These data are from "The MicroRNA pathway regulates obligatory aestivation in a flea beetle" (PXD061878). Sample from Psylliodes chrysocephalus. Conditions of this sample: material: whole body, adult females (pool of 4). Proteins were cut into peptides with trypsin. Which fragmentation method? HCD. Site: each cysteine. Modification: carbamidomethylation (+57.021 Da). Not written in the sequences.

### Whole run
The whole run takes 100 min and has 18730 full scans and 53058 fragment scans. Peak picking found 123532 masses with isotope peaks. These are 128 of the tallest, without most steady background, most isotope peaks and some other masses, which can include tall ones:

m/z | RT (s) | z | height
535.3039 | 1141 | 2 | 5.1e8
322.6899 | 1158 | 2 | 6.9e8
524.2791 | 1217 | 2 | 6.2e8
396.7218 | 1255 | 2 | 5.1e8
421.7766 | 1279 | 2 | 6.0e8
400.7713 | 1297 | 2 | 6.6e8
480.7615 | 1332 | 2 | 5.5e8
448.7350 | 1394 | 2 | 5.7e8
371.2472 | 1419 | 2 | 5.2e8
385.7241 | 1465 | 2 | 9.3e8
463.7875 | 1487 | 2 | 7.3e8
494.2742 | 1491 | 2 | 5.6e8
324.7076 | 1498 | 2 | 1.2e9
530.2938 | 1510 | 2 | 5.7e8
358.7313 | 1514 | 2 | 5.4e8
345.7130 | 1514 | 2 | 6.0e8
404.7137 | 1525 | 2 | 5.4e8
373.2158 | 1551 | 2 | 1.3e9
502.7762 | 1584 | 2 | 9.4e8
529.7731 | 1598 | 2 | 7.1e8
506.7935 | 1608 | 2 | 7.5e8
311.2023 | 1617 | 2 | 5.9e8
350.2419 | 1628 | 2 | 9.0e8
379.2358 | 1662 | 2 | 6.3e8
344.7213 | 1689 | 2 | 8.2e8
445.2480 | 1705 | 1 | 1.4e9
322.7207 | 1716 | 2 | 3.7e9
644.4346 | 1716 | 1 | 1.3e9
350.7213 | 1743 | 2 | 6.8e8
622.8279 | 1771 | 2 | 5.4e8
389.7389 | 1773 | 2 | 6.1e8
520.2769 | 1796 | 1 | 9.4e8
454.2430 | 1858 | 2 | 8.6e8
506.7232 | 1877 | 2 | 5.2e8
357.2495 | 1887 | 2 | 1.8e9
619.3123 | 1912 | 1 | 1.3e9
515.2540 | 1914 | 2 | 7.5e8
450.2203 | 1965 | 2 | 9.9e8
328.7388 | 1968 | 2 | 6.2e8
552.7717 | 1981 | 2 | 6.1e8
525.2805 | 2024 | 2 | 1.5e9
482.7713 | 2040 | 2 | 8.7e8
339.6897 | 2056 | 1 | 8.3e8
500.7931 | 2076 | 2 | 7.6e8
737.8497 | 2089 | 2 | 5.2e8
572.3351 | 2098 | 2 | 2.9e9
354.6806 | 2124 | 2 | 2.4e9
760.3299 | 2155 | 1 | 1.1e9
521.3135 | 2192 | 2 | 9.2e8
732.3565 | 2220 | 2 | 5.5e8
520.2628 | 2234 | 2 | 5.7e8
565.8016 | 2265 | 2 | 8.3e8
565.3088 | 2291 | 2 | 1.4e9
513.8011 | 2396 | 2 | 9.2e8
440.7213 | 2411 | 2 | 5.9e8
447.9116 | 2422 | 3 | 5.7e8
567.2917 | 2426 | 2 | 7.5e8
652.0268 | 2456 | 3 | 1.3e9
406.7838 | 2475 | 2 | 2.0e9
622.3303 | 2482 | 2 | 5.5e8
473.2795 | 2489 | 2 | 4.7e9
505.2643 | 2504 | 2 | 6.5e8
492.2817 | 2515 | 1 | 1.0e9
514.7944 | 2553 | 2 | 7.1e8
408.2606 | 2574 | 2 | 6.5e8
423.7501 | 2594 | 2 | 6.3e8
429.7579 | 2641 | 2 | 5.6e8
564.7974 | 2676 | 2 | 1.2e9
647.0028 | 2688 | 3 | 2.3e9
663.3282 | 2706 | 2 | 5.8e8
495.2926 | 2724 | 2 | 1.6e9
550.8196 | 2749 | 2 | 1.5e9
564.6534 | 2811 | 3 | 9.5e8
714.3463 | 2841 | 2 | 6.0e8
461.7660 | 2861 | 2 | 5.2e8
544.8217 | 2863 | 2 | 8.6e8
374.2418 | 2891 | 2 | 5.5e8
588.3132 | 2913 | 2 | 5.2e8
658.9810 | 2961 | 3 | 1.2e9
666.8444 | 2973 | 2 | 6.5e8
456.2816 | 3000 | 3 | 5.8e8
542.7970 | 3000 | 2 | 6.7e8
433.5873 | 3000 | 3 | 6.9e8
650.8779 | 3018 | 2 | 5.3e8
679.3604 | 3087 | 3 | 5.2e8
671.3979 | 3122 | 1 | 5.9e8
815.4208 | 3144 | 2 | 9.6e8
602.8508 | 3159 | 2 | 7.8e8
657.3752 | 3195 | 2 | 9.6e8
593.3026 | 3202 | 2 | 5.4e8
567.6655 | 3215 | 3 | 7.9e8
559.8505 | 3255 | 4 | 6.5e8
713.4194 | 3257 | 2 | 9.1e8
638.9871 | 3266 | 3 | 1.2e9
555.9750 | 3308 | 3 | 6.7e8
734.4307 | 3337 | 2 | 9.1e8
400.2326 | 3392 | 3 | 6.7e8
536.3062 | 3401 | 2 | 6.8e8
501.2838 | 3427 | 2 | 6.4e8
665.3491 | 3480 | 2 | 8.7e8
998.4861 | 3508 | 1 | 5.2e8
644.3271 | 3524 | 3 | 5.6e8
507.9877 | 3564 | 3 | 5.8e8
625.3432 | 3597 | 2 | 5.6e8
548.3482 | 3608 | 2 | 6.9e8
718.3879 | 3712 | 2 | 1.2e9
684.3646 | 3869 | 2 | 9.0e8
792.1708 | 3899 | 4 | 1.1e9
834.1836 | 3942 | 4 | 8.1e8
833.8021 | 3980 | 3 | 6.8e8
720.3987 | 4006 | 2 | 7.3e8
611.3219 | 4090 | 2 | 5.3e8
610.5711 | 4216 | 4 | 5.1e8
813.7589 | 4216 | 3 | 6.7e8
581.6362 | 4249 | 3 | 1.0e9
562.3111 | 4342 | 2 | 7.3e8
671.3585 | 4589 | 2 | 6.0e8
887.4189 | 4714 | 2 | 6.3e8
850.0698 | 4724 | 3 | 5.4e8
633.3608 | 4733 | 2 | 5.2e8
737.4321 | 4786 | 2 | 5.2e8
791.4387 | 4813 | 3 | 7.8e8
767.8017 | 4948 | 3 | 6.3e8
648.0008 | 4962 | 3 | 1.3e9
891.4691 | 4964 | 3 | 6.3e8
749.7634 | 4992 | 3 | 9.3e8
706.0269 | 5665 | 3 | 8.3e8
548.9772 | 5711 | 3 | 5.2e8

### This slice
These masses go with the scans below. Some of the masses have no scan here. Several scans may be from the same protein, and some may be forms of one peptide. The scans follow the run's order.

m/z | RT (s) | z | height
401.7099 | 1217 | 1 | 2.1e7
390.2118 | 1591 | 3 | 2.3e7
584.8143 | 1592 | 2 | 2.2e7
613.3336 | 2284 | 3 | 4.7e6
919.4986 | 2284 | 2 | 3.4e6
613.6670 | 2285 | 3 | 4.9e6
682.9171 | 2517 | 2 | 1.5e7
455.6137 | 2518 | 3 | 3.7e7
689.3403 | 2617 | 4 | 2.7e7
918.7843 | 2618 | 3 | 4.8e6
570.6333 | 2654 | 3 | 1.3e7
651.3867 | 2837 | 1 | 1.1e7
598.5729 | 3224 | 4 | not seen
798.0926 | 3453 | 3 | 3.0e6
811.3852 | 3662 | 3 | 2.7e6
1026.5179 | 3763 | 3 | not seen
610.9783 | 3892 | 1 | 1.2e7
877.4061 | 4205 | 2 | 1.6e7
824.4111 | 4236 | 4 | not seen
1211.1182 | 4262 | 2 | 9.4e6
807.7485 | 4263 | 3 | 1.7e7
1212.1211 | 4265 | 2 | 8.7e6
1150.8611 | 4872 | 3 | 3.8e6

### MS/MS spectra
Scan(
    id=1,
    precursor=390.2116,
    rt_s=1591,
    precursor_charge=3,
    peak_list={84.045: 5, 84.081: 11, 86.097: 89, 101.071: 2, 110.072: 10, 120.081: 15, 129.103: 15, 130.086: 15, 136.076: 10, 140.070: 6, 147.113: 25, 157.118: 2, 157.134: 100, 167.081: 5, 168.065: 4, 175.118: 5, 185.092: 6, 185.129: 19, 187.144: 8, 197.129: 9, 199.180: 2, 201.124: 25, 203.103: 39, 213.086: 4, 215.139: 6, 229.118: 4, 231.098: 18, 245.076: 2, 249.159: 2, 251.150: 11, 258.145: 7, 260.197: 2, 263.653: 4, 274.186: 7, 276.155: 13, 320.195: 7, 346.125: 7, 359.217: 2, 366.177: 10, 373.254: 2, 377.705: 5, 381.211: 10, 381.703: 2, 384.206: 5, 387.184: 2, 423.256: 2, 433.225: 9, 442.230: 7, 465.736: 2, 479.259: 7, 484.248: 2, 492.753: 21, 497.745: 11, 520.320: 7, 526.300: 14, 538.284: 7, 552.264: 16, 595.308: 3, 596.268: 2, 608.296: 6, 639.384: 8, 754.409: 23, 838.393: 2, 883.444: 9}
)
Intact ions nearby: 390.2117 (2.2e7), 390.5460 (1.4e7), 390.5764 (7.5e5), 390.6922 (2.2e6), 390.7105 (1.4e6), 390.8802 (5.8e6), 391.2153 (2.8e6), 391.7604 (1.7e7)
Hits: {"ALTEDLHLEK": 0.99}
Protein: thioredoxin-disulfide reductase (NADPH) (PSYICH_LOCUS8574, A0A9P0GGZ1)
Peak annotations: 84.045 (Imm-E-H2O), 84.081 (Imm-K-NH3), 86.097 (Imm-L/I), 110.072 (Imm-H), 129.103 (y1-H2O), 130.086 (y1-NH3), 147.113 (y1), 157.134 (a2), 185.129 (b2), 187.144 (internal LT-CO), 197.129 (internal LT-H2O), 201.124 (internal DL-CO), 203.103 (internal TE-CO), 213.086 (internal TE-H2O), 215.139 (internal LT), 229.118 (internal DL), 231.098 (internal TE), 245.076 (internal ED), 251.150 (internal LH), 258.145 (y2-H2O), 263.653 (y4^2), 276.155 (y2), 320.195 (y5^2), 346.125 (internal TED), 366.177 (internal DLH), 377.705 (y6^2), 384.206 (precursor-H2O^3), 433.225 (y7-H2O^2), 442.230 (y7^2), 479.259 (internal DLHL), 492.753 (y8^2), 526.300 (y4), 639.384 (y5), 754.409 (y6), 883.444 (y7)

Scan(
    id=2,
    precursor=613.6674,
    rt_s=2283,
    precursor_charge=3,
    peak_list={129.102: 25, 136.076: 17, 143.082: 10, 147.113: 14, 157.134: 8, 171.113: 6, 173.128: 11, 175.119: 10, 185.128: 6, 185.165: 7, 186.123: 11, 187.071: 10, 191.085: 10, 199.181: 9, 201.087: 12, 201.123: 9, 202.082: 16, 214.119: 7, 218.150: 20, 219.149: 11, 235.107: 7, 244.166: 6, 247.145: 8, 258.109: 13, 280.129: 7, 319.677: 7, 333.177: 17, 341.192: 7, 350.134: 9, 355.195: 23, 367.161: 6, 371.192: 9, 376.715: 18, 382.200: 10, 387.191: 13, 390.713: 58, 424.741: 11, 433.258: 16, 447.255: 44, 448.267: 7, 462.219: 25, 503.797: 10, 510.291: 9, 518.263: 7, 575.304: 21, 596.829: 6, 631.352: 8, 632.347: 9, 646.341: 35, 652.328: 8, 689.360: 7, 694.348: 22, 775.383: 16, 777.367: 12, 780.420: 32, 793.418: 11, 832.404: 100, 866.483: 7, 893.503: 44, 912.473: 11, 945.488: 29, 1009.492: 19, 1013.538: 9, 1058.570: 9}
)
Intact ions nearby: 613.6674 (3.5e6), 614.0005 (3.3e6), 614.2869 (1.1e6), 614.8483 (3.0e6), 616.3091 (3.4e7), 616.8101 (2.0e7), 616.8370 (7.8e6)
Hits: {"KLMHQAALLGEAIEDAK isolated at M+1": 0.99}
Protein: thioredoxin-disulfide reductase (NADPH) (PSYICH_LOCUS8574, A0A9P0GGZ1)
Peak annotations: 129.102 (y1-H2O), 143.082 (internal AA), 147.113 (y1), 157.134 (internal AL-CO), 171.113 (internal LG), 185.128 (internal AL), 187.071 (internal GE), 201.087 (internal EA), 201.123 (y2-NH3), 218.150 (y2), 258.109 (internal GEA), 319.677 (b5^2), 333.177 (y3), 355.195 (b6^2), 371.192 (internal LGEA), 382.200 (b7-NH3^2), 390.713 (b7^2), 447.255 (b8^2), 462.219 (y4), 503.797 (b9^2), 510.291 (b4), 575.304 (y5), 596.829 (b11^2), 632.347 (b12^2), 646.341 (y6), 775.383 (y7), 780.420 (b7), 832.404 (y8), 893.503 (b8), 945.488 (y9), 1058.570 (y10)

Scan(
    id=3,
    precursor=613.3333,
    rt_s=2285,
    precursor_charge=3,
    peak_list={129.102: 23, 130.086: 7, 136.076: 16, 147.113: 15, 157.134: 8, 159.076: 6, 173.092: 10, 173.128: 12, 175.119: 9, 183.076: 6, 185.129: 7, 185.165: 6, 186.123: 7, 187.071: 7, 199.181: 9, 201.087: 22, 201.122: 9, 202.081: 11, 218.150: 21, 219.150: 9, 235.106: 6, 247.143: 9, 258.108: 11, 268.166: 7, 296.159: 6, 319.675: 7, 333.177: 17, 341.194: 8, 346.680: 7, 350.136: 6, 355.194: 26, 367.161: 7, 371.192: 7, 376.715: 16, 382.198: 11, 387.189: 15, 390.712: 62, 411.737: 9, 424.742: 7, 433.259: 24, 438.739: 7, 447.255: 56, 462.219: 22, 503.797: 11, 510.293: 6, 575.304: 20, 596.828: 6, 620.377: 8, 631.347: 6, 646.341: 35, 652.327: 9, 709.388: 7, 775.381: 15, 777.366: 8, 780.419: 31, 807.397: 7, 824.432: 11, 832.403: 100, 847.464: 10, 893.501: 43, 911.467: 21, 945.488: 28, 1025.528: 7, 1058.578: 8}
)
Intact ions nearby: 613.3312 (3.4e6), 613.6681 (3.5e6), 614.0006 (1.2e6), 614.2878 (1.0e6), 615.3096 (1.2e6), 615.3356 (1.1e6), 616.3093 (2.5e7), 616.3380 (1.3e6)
Hits: {"KLMHQAALLGEAIEDAK": 0.99}
Protein: thioredoxin-disulfide reductase (NADPH) (PSYICH_LOCUS8574, A0A9P0GGZ1)
Peak annotations: 129.102 (y1-H2O), 130.086 (y1-NH3), 147.113 (y1), 157.134 (internal AL-CO), 159.076 (internal GE-CO), 173.092 (internal EA-CO), 183.076 (internal EA-H2O), 185.129 (internal AL), 187.071 (internal GE), 201.087 (internal EA), 201.122 (y2-NH3), 218.150 (y2), 258.108 (internal GEA), 319.675 (b5^2), 333.177 (y3), 346.680 (b6-NH3^2), 355.194 (b6^2), 371.192 (internal LGEA), 382.198 (b7-NH3^2), 390.712 (b7^2), 438.739 (b8-NH3^2), 447.255 (b8^2), 462.219 (y4), 503.797 (b9^2), 575.304 (y5), 596.828 (b11^2), 646.341 (y6), 709.388 (b6), 775.381 (y7), 780.419 (b7), 832.403 (y8), 893.501 (b8), 945.488 (y9), 1058.578 (y10)

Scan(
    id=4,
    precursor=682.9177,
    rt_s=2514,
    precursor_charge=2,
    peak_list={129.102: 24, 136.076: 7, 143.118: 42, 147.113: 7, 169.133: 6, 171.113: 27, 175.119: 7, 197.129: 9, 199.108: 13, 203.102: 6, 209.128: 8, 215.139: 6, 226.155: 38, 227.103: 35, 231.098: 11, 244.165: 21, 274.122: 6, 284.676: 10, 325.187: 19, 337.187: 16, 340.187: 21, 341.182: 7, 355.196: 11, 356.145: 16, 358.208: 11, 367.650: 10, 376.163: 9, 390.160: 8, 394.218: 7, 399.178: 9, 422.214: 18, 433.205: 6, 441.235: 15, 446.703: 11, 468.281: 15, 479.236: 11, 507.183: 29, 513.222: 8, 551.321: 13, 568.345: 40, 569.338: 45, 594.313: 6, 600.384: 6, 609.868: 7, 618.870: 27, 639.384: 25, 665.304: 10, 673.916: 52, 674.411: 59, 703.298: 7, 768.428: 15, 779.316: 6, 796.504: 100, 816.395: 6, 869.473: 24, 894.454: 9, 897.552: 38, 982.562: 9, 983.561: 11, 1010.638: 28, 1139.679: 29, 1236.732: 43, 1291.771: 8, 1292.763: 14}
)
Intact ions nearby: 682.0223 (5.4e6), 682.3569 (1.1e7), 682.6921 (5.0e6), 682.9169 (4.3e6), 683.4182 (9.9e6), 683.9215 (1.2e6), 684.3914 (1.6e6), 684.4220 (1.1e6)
Hits: {"KPELTPVAILAGR": 0.99}
Protein: thioredoxin-disulfide reductase (NADPH) (PSYICH_LOCUS8574, A0A9P0GGZ1)
Peak annotations: 143.118 (internal VA-CO), 169.133 (internal PV-CO), 171.113 (internal VA), 175.119 (y1), 197.129 (internal PV), 199.108 (internal TP), 209.128 (b2-NH3), 215.139 (internal LT), 226.155 (b2), 227.103 (internal PE), 337.187 (b3-H2O), 340.187 (internal PEL), 355.196 (b3), 441.235 (internal PELT), 468.281 (b4), 551.321 (b5-H2O), 600.384 (y6), 609.868 (y12-H2O^2), 618.870 (y12^2), 673.916 (precursor-H2O^2), 796.504 (y8), 897.552 (y9), 1010.638 (y10), 1139.679 (y11), 1236.732 (y12)

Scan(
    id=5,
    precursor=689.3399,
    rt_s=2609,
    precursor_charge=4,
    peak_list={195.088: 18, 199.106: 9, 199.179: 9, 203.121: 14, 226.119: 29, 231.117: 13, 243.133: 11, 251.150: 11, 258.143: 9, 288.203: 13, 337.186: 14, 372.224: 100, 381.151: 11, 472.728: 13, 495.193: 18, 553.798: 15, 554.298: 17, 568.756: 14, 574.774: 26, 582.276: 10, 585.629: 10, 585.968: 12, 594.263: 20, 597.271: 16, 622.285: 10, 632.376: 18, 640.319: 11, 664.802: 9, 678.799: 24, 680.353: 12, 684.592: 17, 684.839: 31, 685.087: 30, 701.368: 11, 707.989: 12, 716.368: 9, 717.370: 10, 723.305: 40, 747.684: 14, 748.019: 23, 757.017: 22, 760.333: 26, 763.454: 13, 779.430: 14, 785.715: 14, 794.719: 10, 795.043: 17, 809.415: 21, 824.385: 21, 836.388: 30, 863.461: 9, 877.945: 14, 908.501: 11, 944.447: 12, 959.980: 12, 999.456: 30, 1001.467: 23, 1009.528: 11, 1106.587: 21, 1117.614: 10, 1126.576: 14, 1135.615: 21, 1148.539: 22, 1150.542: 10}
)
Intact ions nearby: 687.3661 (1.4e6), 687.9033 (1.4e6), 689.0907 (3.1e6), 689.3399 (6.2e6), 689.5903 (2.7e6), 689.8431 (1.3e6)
Hits: {"HGADNVEIYHGYYKPTEFFIPQK isolated at M+1": 0.99}
Protein: thioredoxin-disulfide reductase (NADPH) (PSYICH_LOCUS8574, A0A9P0GGZ1)
Peak annotations: 195.088 (b2), 199.106 (internal PT), 226.119 (internal PQ), 243.133 (internal EI), 258.143 (y2-NH3), 372.224 (y3), 381.151 (b4), 495.193 (b5), 553.798 (y9^2), 554.298 (y9^2 M+1), 568.756 (b10^2), 582.276 (b15^3), 585.629 (y14^3), 585.968 (y14^3 M+1), 594.263 (b6), 597.271 (b11^2), 622.285 (internal PTEFF), 632.376 (y5), 678.799 (b12^2), 684.592 (precursor-H2O^4), 684.839 (precursor-NH3^4), 685.087 (precursor-NH3^4 M+1), 707.989 (b18^3), 723.305 (b7), 757.017 (b19^3), 760.333 (b13^2), 779.430 (y6), 794.719 (b20^3), 809.415 (y13^2), 824.385 (b14^2), 836.388 (b8), 877.945 (y14^2), 908.501 (y7), 999.456 (b9), 1009.528 (y8), 1106.587 (y9)

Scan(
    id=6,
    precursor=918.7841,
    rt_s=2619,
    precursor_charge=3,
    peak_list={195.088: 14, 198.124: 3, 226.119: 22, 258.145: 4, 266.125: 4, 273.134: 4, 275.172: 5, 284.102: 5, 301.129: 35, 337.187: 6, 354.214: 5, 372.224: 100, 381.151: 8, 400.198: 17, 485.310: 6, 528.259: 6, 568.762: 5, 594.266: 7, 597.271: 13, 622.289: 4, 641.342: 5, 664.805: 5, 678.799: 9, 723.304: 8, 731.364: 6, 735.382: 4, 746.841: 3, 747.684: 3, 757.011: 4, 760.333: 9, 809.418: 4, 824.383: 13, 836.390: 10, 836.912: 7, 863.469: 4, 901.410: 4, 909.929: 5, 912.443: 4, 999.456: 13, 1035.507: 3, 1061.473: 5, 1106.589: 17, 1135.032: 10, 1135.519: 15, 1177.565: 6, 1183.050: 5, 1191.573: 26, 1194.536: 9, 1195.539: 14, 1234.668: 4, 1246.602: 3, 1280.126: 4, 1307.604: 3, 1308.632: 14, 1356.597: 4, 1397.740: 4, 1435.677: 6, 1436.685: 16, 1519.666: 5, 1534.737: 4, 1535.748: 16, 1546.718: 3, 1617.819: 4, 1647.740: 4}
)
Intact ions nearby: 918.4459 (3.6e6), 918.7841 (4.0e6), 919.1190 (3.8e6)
Hits: {"HGADNVEIYHGYYKPTEFFIPQK isolated at M+1": 0.99}
Protein: thioredoxin-disulfide reductase (NADPH) (PSYICH_LOCUS8574, A0A9P0GGZ1)
Peak annotations: 195.088 (b2), 198.124 (internal PQ-CO), 226.119 (internal PQ), 258.145 (y2-NH3), 266.125 (b3), 273.134 (internal YH-CO), 275.172 (y2), 301.129 (internal YH), 354.214 (y3-H2O), 372.224 (y3), 381.151 (b4), 485.310 (y4), 568.762 (b10^2), 594.266 (b6), 597.271 (b11^2), 622.289 (internal PTEFF), 678.799 (b12^2), 723.304 (b7), 760.333 (b13^2), 809.418 (y13^2), 824.383 (b14^2), 836.390 (b8), 912.443 (precursor-H2O^3), 999.456 (b9), 1061.473 (b18^2), 1106.589 (y9), 1135.032 (b19^2), 1183.050 (b20-NH3^2), 1191.573 (b20^2), 1234.668 (y10), 1280.126 (y21^2), 1308.632 (y22^2), 1356.597 (b12), 1397.740 (y11), 1519.666 (b13), 1617.819 (y13), 1647.740 (b14)

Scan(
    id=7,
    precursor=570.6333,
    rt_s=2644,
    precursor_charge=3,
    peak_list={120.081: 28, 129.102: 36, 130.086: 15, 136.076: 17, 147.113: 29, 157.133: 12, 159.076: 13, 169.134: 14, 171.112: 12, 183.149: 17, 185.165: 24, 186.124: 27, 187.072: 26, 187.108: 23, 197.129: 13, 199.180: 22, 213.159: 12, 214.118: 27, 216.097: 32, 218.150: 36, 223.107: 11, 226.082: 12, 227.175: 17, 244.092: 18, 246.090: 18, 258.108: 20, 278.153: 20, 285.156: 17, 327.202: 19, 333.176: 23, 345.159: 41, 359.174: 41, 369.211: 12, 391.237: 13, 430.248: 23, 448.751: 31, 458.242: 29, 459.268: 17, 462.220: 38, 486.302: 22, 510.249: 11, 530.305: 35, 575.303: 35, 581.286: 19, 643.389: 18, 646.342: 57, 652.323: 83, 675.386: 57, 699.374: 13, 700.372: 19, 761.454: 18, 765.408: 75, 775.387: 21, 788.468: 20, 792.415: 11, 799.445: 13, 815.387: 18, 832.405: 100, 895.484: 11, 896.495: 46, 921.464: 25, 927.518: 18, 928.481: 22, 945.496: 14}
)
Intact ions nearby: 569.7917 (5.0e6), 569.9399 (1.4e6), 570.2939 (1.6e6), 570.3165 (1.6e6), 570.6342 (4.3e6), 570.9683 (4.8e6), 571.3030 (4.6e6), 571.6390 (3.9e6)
Compared with scan 3, the neutral mass is about 128.10 Da lighter. The peaks in common include scan 3's y2, y3, y4, y5, y6, y7, y8 and y9. Shifted by that mass: that scan's b6 to 581.286 (b5 here), b7 to 652.323 (b6 here), b8 to 765.408 (b7 here).
Hits: {"LMHQAALLGEAIEDAK": 0.99}
Protein: thioredoxin-disulfide reductase (NADPH) (PSYICH_LOCUS8574, A0A9P0GGZ1)
Peak annotations: 129.102 (y1-H2O), 130.086 (y1-NH3), 147.113 (y1), 218.150 (y2), 258.108 (internal GEA), 333.176 (y3), 462.220 (y4), 510.249 (b4), 575.303 (y5), 581.286 (b5), 646.342 (y6), 652.323 (b6), 765.408 (b7), 775.387 (y7), 832.405 (y8), 945.496 (y9)

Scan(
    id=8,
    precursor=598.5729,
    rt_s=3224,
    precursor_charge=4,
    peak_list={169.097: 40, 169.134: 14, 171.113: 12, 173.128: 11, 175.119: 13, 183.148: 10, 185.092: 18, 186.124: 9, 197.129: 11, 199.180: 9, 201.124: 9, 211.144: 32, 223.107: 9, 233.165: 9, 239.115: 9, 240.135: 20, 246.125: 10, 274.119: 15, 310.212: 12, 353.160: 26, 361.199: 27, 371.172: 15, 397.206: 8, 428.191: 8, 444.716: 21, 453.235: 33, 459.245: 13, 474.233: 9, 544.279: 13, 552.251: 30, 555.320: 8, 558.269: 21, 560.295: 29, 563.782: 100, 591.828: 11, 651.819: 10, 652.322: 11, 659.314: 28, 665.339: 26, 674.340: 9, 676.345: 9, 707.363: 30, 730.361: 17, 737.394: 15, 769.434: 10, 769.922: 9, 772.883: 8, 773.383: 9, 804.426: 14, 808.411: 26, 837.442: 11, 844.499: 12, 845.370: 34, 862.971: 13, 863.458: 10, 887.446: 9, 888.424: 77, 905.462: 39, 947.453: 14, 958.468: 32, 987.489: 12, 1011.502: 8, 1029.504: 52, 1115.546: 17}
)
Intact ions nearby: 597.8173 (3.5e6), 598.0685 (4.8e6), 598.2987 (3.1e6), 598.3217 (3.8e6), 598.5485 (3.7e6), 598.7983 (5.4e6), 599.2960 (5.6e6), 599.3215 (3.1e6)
Hits: {"KVEYINGLGSFLDANTIHTVAK isolated at M+1": 0.35}
Protein: thioredoxin-disulfide reductase (NADPH) (PSYICH_LOCUS8574, A0A9P0GGZ1), if the peptide is right
Peak annotations: 201.124 (y2-NH3), 211.144 (b2-NH3), 555.320 (y5), 591.828 (y11^2), 737.394 (y14^2), 804.426 (b7)

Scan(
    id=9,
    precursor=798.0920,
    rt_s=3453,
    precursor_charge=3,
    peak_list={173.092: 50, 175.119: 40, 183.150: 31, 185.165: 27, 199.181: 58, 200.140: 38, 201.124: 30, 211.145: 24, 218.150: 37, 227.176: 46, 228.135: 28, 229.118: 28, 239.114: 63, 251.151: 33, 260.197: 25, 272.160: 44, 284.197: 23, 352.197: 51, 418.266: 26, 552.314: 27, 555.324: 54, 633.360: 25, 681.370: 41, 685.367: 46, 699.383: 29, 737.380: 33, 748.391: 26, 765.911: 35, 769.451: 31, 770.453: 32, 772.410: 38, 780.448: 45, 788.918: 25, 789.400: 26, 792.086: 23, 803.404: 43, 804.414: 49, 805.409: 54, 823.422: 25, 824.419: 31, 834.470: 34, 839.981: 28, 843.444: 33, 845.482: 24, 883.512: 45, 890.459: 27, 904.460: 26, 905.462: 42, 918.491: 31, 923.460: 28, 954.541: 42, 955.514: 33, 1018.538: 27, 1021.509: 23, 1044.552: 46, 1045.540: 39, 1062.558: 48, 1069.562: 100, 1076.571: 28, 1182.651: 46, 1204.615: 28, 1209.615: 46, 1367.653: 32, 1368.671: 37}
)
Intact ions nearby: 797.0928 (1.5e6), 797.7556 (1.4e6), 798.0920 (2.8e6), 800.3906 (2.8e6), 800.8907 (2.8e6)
Hits: {"KVEYIN[+0.9840]GLGSFLDANTIHTVAK isolated at M+1": 0.90}
Protein: thioredoxin-disulfide reductase (NADPH) (PSYICH_LOCUS8574, A0A9P0GGZ1)
Peak annotations: 200.140 (y2-H2O), 201.124 (y2-NH3), 211.145 (b2-NH3), 218.150 (y2), 228.135 (internal GLG), 272.160 (internal TVA), 352.197 (internal TIH), 418.266 (y4), 555.324 (y5), 633.360 (b5), 737.380 (y14^2), 748.391 (b6), 769.451 (y7), 770.453 (y7 M+1), 792.086 (precursor-NH3^3), 803.404 (b15-NH3^2), 805.409 (b7), 883.512 (y8), 918.491 (b8), 954.541 (y9), 1062.558 (b10), 1069.562 (y10), 1182.651 (y11), 1209.615 (b11)

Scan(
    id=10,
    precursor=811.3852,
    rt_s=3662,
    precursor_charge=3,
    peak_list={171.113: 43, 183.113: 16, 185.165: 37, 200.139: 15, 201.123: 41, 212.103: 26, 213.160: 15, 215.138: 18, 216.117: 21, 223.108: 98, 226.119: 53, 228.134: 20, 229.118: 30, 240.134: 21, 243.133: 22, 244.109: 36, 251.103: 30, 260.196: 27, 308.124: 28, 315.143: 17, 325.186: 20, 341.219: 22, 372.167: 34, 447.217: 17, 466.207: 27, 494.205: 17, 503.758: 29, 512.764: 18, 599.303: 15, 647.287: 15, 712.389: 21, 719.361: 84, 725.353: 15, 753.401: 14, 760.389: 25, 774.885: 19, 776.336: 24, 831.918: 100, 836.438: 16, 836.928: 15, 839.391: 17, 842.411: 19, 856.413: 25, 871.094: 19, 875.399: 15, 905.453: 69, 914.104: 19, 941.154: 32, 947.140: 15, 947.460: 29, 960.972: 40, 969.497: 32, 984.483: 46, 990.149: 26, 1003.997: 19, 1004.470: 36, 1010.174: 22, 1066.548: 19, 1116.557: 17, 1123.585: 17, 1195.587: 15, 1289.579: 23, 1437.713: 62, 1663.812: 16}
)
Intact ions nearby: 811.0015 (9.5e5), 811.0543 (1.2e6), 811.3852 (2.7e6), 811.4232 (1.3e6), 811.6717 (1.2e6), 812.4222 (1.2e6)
Hits: {"SYGWQFPQPENISHNWEALK isolated at M+1": 0.85}
Protein: thioredoxin-disulfide reductase (NADPH) (PSYICH_LOCUS8574, A0A9P0GGZ1)
Peak annotations: 223.108 (a2), 251.103 (b2), 260.196 (y2), 308.124 (b3), 372.167 (internal GWQ), 466.207 (a4), 494.205 (b4), 719.361 (y12^2), 774.885 (y13-NH3^2), 831.918 (y14^2), 905.453 (y15^2), 960.972 (y16-NH3^2), 984.483 (y8), 1437.713 (y12)

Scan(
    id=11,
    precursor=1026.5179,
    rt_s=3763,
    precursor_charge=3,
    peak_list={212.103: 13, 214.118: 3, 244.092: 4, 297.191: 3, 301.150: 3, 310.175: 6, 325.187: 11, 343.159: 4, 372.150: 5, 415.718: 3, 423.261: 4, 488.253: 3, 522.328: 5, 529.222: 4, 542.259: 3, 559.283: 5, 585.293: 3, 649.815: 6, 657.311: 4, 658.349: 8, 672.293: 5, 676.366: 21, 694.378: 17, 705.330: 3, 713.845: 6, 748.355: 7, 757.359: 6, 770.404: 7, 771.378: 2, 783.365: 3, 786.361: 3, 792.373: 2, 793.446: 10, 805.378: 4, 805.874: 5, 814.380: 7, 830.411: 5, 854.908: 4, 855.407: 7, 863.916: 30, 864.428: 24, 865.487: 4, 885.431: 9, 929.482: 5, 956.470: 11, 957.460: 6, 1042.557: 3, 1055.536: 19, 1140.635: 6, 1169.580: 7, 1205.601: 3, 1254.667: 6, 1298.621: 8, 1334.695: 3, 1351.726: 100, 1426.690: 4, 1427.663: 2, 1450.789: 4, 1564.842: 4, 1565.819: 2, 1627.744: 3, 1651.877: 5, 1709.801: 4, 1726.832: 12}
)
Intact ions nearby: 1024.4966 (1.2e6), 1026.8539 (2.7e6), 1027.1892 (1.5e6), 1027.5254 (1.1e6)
Hits: {"VAGDGEKIDAVNEQSNVPNIYAVGDVLYK": 0.99}
Protein: thioredoxin-disulfide reductase (NADPH) (PSYICH_LOCUS8574, A0A9P0GGZ1)
Peak annotations: 212.103 (internal PN), 214.118 (internal VN), 244.092 (internal NE), 301.150 (internal SNV), 310.175 (y2), 325.187 (internal PNI), 343.159 (b4), 372.150 (internal NEQ), 423.261 (y3), 488.253 (internal PNIY), 522.328 (y4), 529.222 (b6), 585.293 (b12^2), 649.815 (b13^2), 676.366 (y12^2), 694.378 (y6), 705.330 (b14-NH3^2), 713.845 (b14^2), 748.355 (b15-H2O^2), 757.359 (b15^2), 770.404 (b8), 793.446 (y7), 805.378 (b16-H2O^2), 805.874 (b16-NH3^2), 814.380 (b16^2), 854.908 (b17-H2O^2), 855.407 (b17-NH3^2), 863.916 (b17^2), 885.431 (b9), 956.470 (b10), 1055.536 (b11), 1140.635 (y10), 1169.580 (b12), 1254.667 (y11), 1298.621 (b13), 1334.695 (y12-NH3), 1351.726 (y12), 1426.690 (b14), 1450.789 (y13), 1564.842 (y14), 1627.744 (b16), 1651.877 (y15), 1709.801 (b17-NH3), 1726.832 (b17)

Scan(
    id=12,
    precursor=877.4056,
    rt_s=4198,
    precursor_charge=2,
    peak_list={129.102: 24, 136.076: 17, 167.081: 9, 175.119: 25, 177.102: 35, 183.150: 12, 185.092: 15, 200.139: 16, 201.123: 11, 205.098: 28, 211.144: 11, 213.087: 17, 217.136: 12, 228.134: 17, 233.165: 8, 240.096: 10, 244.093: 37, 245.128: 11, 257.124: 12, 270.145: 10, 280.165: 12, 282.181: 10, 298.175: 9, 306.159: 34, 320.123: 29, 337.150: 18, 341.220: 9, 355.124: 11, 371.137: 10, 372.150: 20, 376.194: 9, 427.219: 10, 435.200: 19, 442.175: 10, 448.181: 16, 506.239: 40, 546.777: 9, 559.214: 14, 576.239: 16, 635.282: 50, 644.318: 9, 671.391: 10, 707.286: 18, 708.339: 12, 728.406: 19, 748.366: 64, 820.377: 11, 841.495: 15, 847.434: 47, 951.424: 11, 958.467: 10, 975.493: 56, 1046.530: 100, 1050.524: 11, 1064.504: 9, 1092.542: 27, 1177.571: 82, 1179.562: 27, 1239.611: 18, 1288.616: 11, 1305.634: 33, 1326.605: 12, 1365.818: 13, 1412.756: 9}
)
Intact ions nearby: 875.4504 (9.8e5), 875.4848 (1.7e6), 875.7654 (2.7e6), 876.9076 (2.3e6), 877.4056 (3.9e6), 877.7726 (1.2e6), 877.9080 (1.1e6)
Hits: {"GFDQQMAQVIEAEMR isolated at M+1": 0.99}
Protein: thioredoxin-disulfide reductase (NADPH) (PSYICH_LOCUS8574, A0A9P0GGZ1)
Peak annotations: 175.119 (y1), 177.102 (a2), 200.139 (internal QV-CO), 205.098 (b2), 228.134 (internal QV), 244.093 (internal DQ), 257.124 (internal QQ), 306.159 (y2), 320.123 (b3), 341.220 (internal QVI), 372.150 (internal DQQ), 435.200 (y3), 448.181 (b4), 506.239 (y4), 559.214 (b5-NH3), 576.239 (b5), 635.282 (y5), 644.318 (y11-H2O^2), 707.286 (b6), 708.339 (y12-H2O^2), 748.366 (y6), 847.434 (y7), 958.467 (y8-NH3), 975.493 (y8), 1046.530 (y9), 1177.571 (y10), 1305.634 (y11)

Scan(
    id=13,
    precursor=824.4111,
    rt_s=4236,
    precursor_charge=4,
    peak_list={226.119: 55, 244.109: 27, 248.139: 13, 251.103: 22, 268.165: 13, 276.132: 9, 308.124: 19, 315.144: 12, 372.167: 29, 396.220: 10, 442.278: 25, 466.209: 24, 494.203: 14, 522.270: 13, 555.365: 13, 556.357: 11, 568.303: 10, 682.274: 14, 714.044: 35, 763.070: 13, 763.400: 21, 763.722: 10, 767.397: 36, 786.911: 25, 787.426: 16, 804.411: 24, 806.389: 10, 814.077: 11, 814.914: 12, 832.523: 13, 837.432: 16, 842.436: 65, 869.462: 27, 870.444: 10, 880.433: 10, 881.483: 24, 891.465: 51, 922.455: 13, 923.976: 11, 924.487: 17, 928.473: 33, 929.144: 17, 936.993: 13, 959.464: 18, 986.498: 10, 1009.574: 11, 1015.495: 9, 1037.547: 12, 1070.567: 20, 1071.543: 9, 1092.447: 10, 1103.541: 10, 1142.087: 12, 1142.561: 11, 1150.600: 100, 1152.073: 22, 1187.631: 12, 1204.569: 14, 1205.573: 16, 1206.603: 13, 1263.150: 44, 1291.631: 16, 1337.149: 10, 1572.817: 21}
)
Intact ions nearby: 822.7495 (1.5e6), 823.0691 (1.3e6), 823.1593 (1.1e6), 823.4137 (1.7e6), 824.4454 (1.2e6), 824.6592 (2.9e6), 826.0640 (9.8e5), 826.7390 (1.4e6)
Hits: {"SYGWQFPQPENISHNWEALKDAIQGHIK isolated at M+1": 0.90}
Protein: thioredoxin-disulfide reductase (NADPH) (PSYICH_LOCUS8574, A0A9P0GGZ1)
Peak annotations: 251.103 (b2), 308.124 (b3), 372.167 (internal GWQ), 466.209 (a4), 494.203 (b4), 767.397 (y20^3), 842.436 (y22^3), 881.483 (y8), 891.465 (y23^3), 923.976 (y16^2), 1009.574 (y9), 1037.547 (y18^2), 1142.087 (y20-NH3^2), 1150.600 (y20^2), 1263.150 (y22^2)

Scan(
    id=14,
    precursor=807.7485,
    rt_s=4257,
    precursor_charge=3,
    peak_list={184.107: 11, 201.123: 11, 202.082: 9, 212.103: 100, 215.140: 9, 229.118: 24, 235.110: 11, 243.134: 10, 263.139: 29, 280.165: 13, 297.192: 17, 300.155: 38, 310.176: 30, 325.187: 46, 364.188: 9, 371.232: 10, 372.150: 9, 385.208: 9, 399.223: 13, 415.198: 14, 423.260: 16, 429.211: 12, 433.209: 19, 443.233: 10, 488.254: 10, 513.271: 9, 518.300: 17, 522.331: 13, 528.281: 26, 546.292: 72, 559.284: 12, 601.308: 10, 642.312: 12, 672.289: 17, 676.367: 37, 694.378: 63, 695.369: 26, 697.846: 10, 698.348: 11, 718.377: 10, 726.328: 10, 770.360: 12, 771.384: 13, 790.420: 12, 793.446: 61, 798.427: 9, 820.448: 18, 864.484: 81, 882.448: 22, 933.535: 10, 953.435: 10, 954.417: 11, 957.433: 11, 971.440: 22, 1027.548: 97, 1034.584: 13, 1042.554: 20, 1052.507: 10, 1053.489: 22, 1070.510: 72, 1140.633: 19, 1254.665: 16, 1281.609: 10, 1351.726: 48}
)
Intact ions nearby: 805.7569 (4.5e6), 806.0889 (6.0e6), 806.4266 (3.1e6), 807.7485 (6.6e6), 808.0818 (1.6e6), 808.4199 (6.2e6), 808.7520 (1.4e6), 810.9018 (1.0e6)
Relative to scan 11, this peptide measures about 656.31 Da lighter. The peaks in common include that scan's y3, y4, y6, y7, y10, y11, y12 and y12^2. Moved by the same mass: scan 11's b9 to 229.118 (b2 here), b10 to 300.155 (b3 here), b11 to 399.223 (b4 here), b12 to 513.271 (b5 here), b13 to 642.312 (b6 here).
Hits: {"IDAVNEQSNVPNIYAVGDVLYK": 0.99}
Protein: thioredoxin-disulfide reductase (NADPH) (PSYICH_LOCUS8574, A0A9P0GGZ1)
Peak annotations: 184.107 (internal PN-CO), 201.123 (a2), 202.082 (internal SN), 212.103 (internal PN), 229.118 (b2), 300.155 (b3), 310.176 (y2), 325.187 (internal PNI), 371.232 (a4), 372.150 (internal NEQ), 385.208 (internal GDVL), 399.223 (b4), 423.260 (y3), 429.211 (internal QSNV), 488.254 (internal PNIY), 513.271 (b5), 522.331 (y4), 559.284 (internal PNIYA), 642.312 (b6), 676.367 (y12^2), 694.378 (y6), 770.360 (b7), 793.446 (y7), 864.484 (y8), 953.435 (b9-H2O), 954.417 (b9-NH3), 971.440 (b9), 1027.548 (y9), 1052.507 (b10-H2O), 1053.489 (b10-NH3), 1070.510 (b10), 1140.633 (y10), 1254.665 (y11), 1281.609 (b12), 1351.726 (y12)

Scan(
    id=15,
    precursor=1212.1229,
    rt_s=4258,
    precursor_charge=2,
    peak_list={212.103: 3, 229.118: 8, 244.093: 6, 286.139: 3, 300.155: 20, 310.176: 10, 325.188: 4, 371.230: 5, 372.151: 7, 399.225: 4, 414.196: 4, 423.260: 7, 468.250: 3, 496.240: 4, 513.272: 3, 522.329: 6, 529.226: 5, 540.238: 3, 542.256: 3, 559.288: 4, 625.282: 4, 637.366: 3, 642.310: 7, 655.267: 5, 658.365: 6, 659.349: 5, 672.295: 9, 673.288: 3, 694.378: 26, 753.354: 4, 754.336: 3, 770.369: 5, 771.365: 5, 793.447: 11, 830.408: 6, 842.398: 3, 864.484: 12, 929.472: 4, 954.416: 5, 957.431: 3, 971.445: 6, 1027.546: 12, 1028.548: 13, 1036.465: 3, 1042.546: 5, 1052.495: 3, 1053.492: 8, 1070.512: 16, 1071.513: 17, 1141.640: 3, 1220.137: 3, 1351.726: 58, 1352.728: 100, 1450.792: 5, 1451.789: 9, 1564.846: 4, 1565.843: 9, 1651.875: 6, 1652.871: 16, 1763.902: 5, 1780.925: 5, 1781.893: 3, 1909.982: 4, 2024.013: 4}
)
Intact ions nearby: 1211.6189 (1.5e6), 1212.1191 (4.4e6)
Hits: {"IDAVNEQSNVPNIYAVGDVLYK isolated at M+2": 0.85, "IDAVNEQSNVPN[+0.9840]IYAVGDVLYK isolated at M+1": 0.10}
Protein: thioredoxin-disulfide reductase (NADPH) (PSYICH_LOCUS8574, A0A9P0GGZ1)
Peak annotations for the leading candidate: 212.103 (internal PN), 229.118 (b2), 244.093 (internal NE), 286.139 (internal DAV), 300.155 (b3), 310.176 (y2), 325.188 (internal PNI), 371.230 (a4), 372.151 (internal NEQ), 399.225 (b4), 414.196 (internal AVNE), 423.260 (y3), 496.240 (b5-NH3), 513.272 (b5), 522.329 (y4), 559.288 (internal PNIYA), 625.282 (b6-NH3), 642.310 (b6), 694.378 (y6), 770.369 (b7), 771.365 (b7 M+1), 793.447 (y7), 864.484 (y8), 954.416 (b9-NH3), 971.445 (b9), 1027.546 (y9), 1028.548 (y9 M+1), 1052.495 (b10-H2O), 1053.492 (b10-NH3), 1070.512 (b10), 1071.513 (b10 M+1), 1351.726 (y12), 1352.728 (y12 M+1), 1450.792 (y13), 1451.789 (y13 M+1), 1564.846 (y14), 1565.843 (y14 M+1), 1651.875 (y15), 1652.871 (y15 M+1)

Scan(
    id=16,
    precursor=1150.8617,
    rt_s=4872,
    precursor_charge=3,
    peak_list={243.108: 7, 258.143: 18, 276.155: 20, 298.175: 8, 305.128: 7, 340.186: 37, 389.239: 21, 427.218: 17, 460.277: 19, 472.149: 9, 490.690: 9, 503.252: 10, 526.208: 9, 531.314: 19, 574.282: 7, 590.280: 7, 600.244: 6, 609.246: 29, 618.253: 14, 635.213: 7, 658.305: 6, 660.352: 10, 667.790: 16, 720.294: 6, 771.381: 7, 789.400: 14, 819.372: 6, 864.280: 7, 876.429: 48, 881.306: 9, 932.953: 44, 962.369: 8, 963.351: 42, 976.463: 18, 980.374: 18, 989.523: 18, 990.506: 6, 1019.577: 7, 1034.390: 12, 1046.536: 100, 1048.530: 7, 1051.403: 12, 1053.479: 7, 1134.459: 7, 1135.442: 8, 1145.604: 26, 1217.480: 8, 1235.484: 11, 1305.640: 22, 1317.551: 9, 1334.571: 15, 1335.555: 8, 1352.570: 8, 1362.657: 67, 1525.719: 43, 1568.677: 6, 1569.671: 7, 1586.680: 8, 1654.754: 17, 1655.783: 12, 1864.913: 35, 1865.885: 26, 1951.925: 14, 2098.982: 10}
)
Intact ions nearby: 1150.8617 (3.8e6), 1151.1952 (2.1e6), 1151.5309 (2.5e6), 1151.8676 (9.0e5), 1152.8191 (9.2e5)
Hits: {"QNMDYDNVATTVFSPLEYGCVGLSEEAAIEK": 0.99}
Protein: thioredoxin-disulfide reductase (NADPH) (PSYICH_LOCUS8574, A0A9P0GGZ1)
Peak annotations: 243.108 (b2), 258.143 (y2-H2O), 276.155 (y2), 298.175 (internal SPL), 340.186 (internal PLE), 389.239 (y3), 427.218 (internal SPLE), 460.277 (y4), 472.149 (b4-NH3), 503.252 (internal PLEY), 531.314 (y5), 635.213 (b5-NH3), 660.352 (y6), 771.381 (y7-H2O), 789.400 (y7), 819.372 (y15-NH3^2), 864.280 (b7-NH3), 876.429 (y8), 881.306 (b7), 932.953 (y17^2), 962.369 (b8-H2O), 963.351 (b8-NH3), 976.463 (y18^2), 980.374 (b8), 989.523 (y9), 1034.390 (b9-NH3), 1046.536 (y10), 1051.403 (b9), 1134.459 (b10-H2O), 1135.442 (b10-NH3), 1145.604 (y11), 1235.484 (b11-H2O), 1305.640 (y12), 1334.571 (b12-H2O), 1335.555 (b12-NH3), 1352.570 (b12), 1362.657 (y13), 1525.719 (y14), 1568.677 (b14-H2O), 1569.671 (b14-NH3), 1586.680 (b14), 1654.754 (y15), 1864.913 (y17), 1951.925 (y18), 2098.982 (y19)

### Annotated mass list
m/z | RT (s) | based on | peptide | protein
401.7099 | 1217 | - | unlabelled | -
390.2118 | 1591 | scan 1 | ALTEDLHLEK | thioredoxin-disulfide reductase (NADPH) (A0A9P0GGZ1)
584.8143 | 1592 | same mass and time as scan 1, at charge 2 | ALTEDLHLEK | thioredoxin-disulfide reductase (NADPH) (A0A9P0GGZ1)
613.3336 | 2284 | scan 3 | KLMHQAALLGEAIEDAK | thioredoxin-disulfide reductase (NADPH) (A0A9P0GGZ1)
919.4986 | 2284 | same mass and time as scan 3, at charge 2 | KLMHQAALLGEAIEDAK | thioredoxin-disulfide reductase (NADPH) (A0A9P0GGZ1)
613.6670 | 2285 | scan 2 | KLMHQAALLGEAIEDAK isolated at M+1 | thioredoxin-disulfide reductase (NADPH) (A0A9P0GGZ1)
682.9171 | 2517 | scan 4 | KPELTPVAILAGR | thioredoxin-disulfide reductase (NADPH) (A0A9P0GGZ1)
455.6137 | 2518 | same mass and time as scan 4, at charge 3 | KPELTPVAILAGR | thioredoxin-disulfide reductase (NADPH) (A0A9P0GGZ1)
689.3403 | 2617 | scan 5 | HGADNVEIYHGYYKPTEFFIPQK isolated at M+1 | thioredoxin-disulfide reductase (NADPH) (A0A9P0GGZ1)
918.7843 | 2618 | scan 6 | HGADNVEIYHGYYKPTEFFIPQK isolated at M+1 | thioredoxin-disulfide reductase (NADPH) (A0A9P0GGZ1)
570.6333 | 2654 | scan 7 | LMHQAALLGEAIEDAK | thioredoxin-disulfide reductase (NADPH) (A0A9P0GGZ1)
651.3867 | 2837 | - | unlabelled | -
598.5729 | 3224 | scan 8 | KVEYINGLGSFLDANTIHTVAK isolated at M+1 (only a guess) | thioredoxin-disulfide reductase (NADPH) (A0A9P0GGZ1), if the peptide is right
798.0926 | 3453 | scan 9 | KVEYIN[+0.9840]GLGSFLDANTIHTVAK isolated at M+1 | thioredoxin-disulfide reductase (NADPH) (A0A9P0GGZ1)
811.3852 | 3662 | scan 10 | SYGWQFPQPENISHNWEALK isolated at M+1 | thioredoxin-disulfide reductase (NADPH) (A0A9P0GGZ1)
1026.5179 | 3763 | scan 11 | VAGDGEKIDAVNEQSNVPNIYAVGDVLYK | thioredoxin-disulfide reductase (NADPH) (A0A9P0GGZ1)
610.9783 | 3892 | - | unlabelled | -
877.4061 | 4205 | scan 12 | GFDQQMAQVIEAEMR isolated at M+1 | thioredoxin-disulfide reductase (NADPH) (A0A9P0GGZ1)
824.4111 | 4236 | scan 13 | SYGWQFPQPENISHNWEALKDAIQGHIK isolated at M+1 | thioredoxin-disulfide reductase (NADPH) (A0A9P0GGZ1)
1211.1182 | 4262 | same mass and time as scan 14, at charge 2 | IDAVNEQSNVPNIYAVGDVLYK | thioredoxin-disulfide reductase (NADPH) (A0A9P0GGZ1)
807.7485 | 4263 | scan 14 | IDAVNEQSNVPNIYAVGDVLYK | thioredoxin-disulfide reductase (NADPH) (A0A9P0GGZ1)
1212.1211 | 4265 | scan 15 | IDAVNEQSNVPNIYAVGDVLYK isolated at M+2 | thioredoxin-disulfide reductase (NADPH) (A0A9P0GGZ1)
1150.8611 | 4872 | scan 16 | QNMDYDNVATTVFSPLEYGCVGLSEEAAIEK | thioredoxin-disulfide reductase (NADPH) (A0A9P0GGZ1)

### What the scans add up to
- Scans 1, 2, 3, 4, 5, 6, 7, 9, 10, 11, 12, 13, 14, 15 and 16: 12 peptides of thioredoxin-disulfide reductase (NADPH) (PSYICH_LOCUS8574, A0A9P0GGZ1). These scans cover residues 113-157, 171-192, 273-287, 337-346, 351-392 and 404-457 of its 540 residues. Scan 8 may belong here too.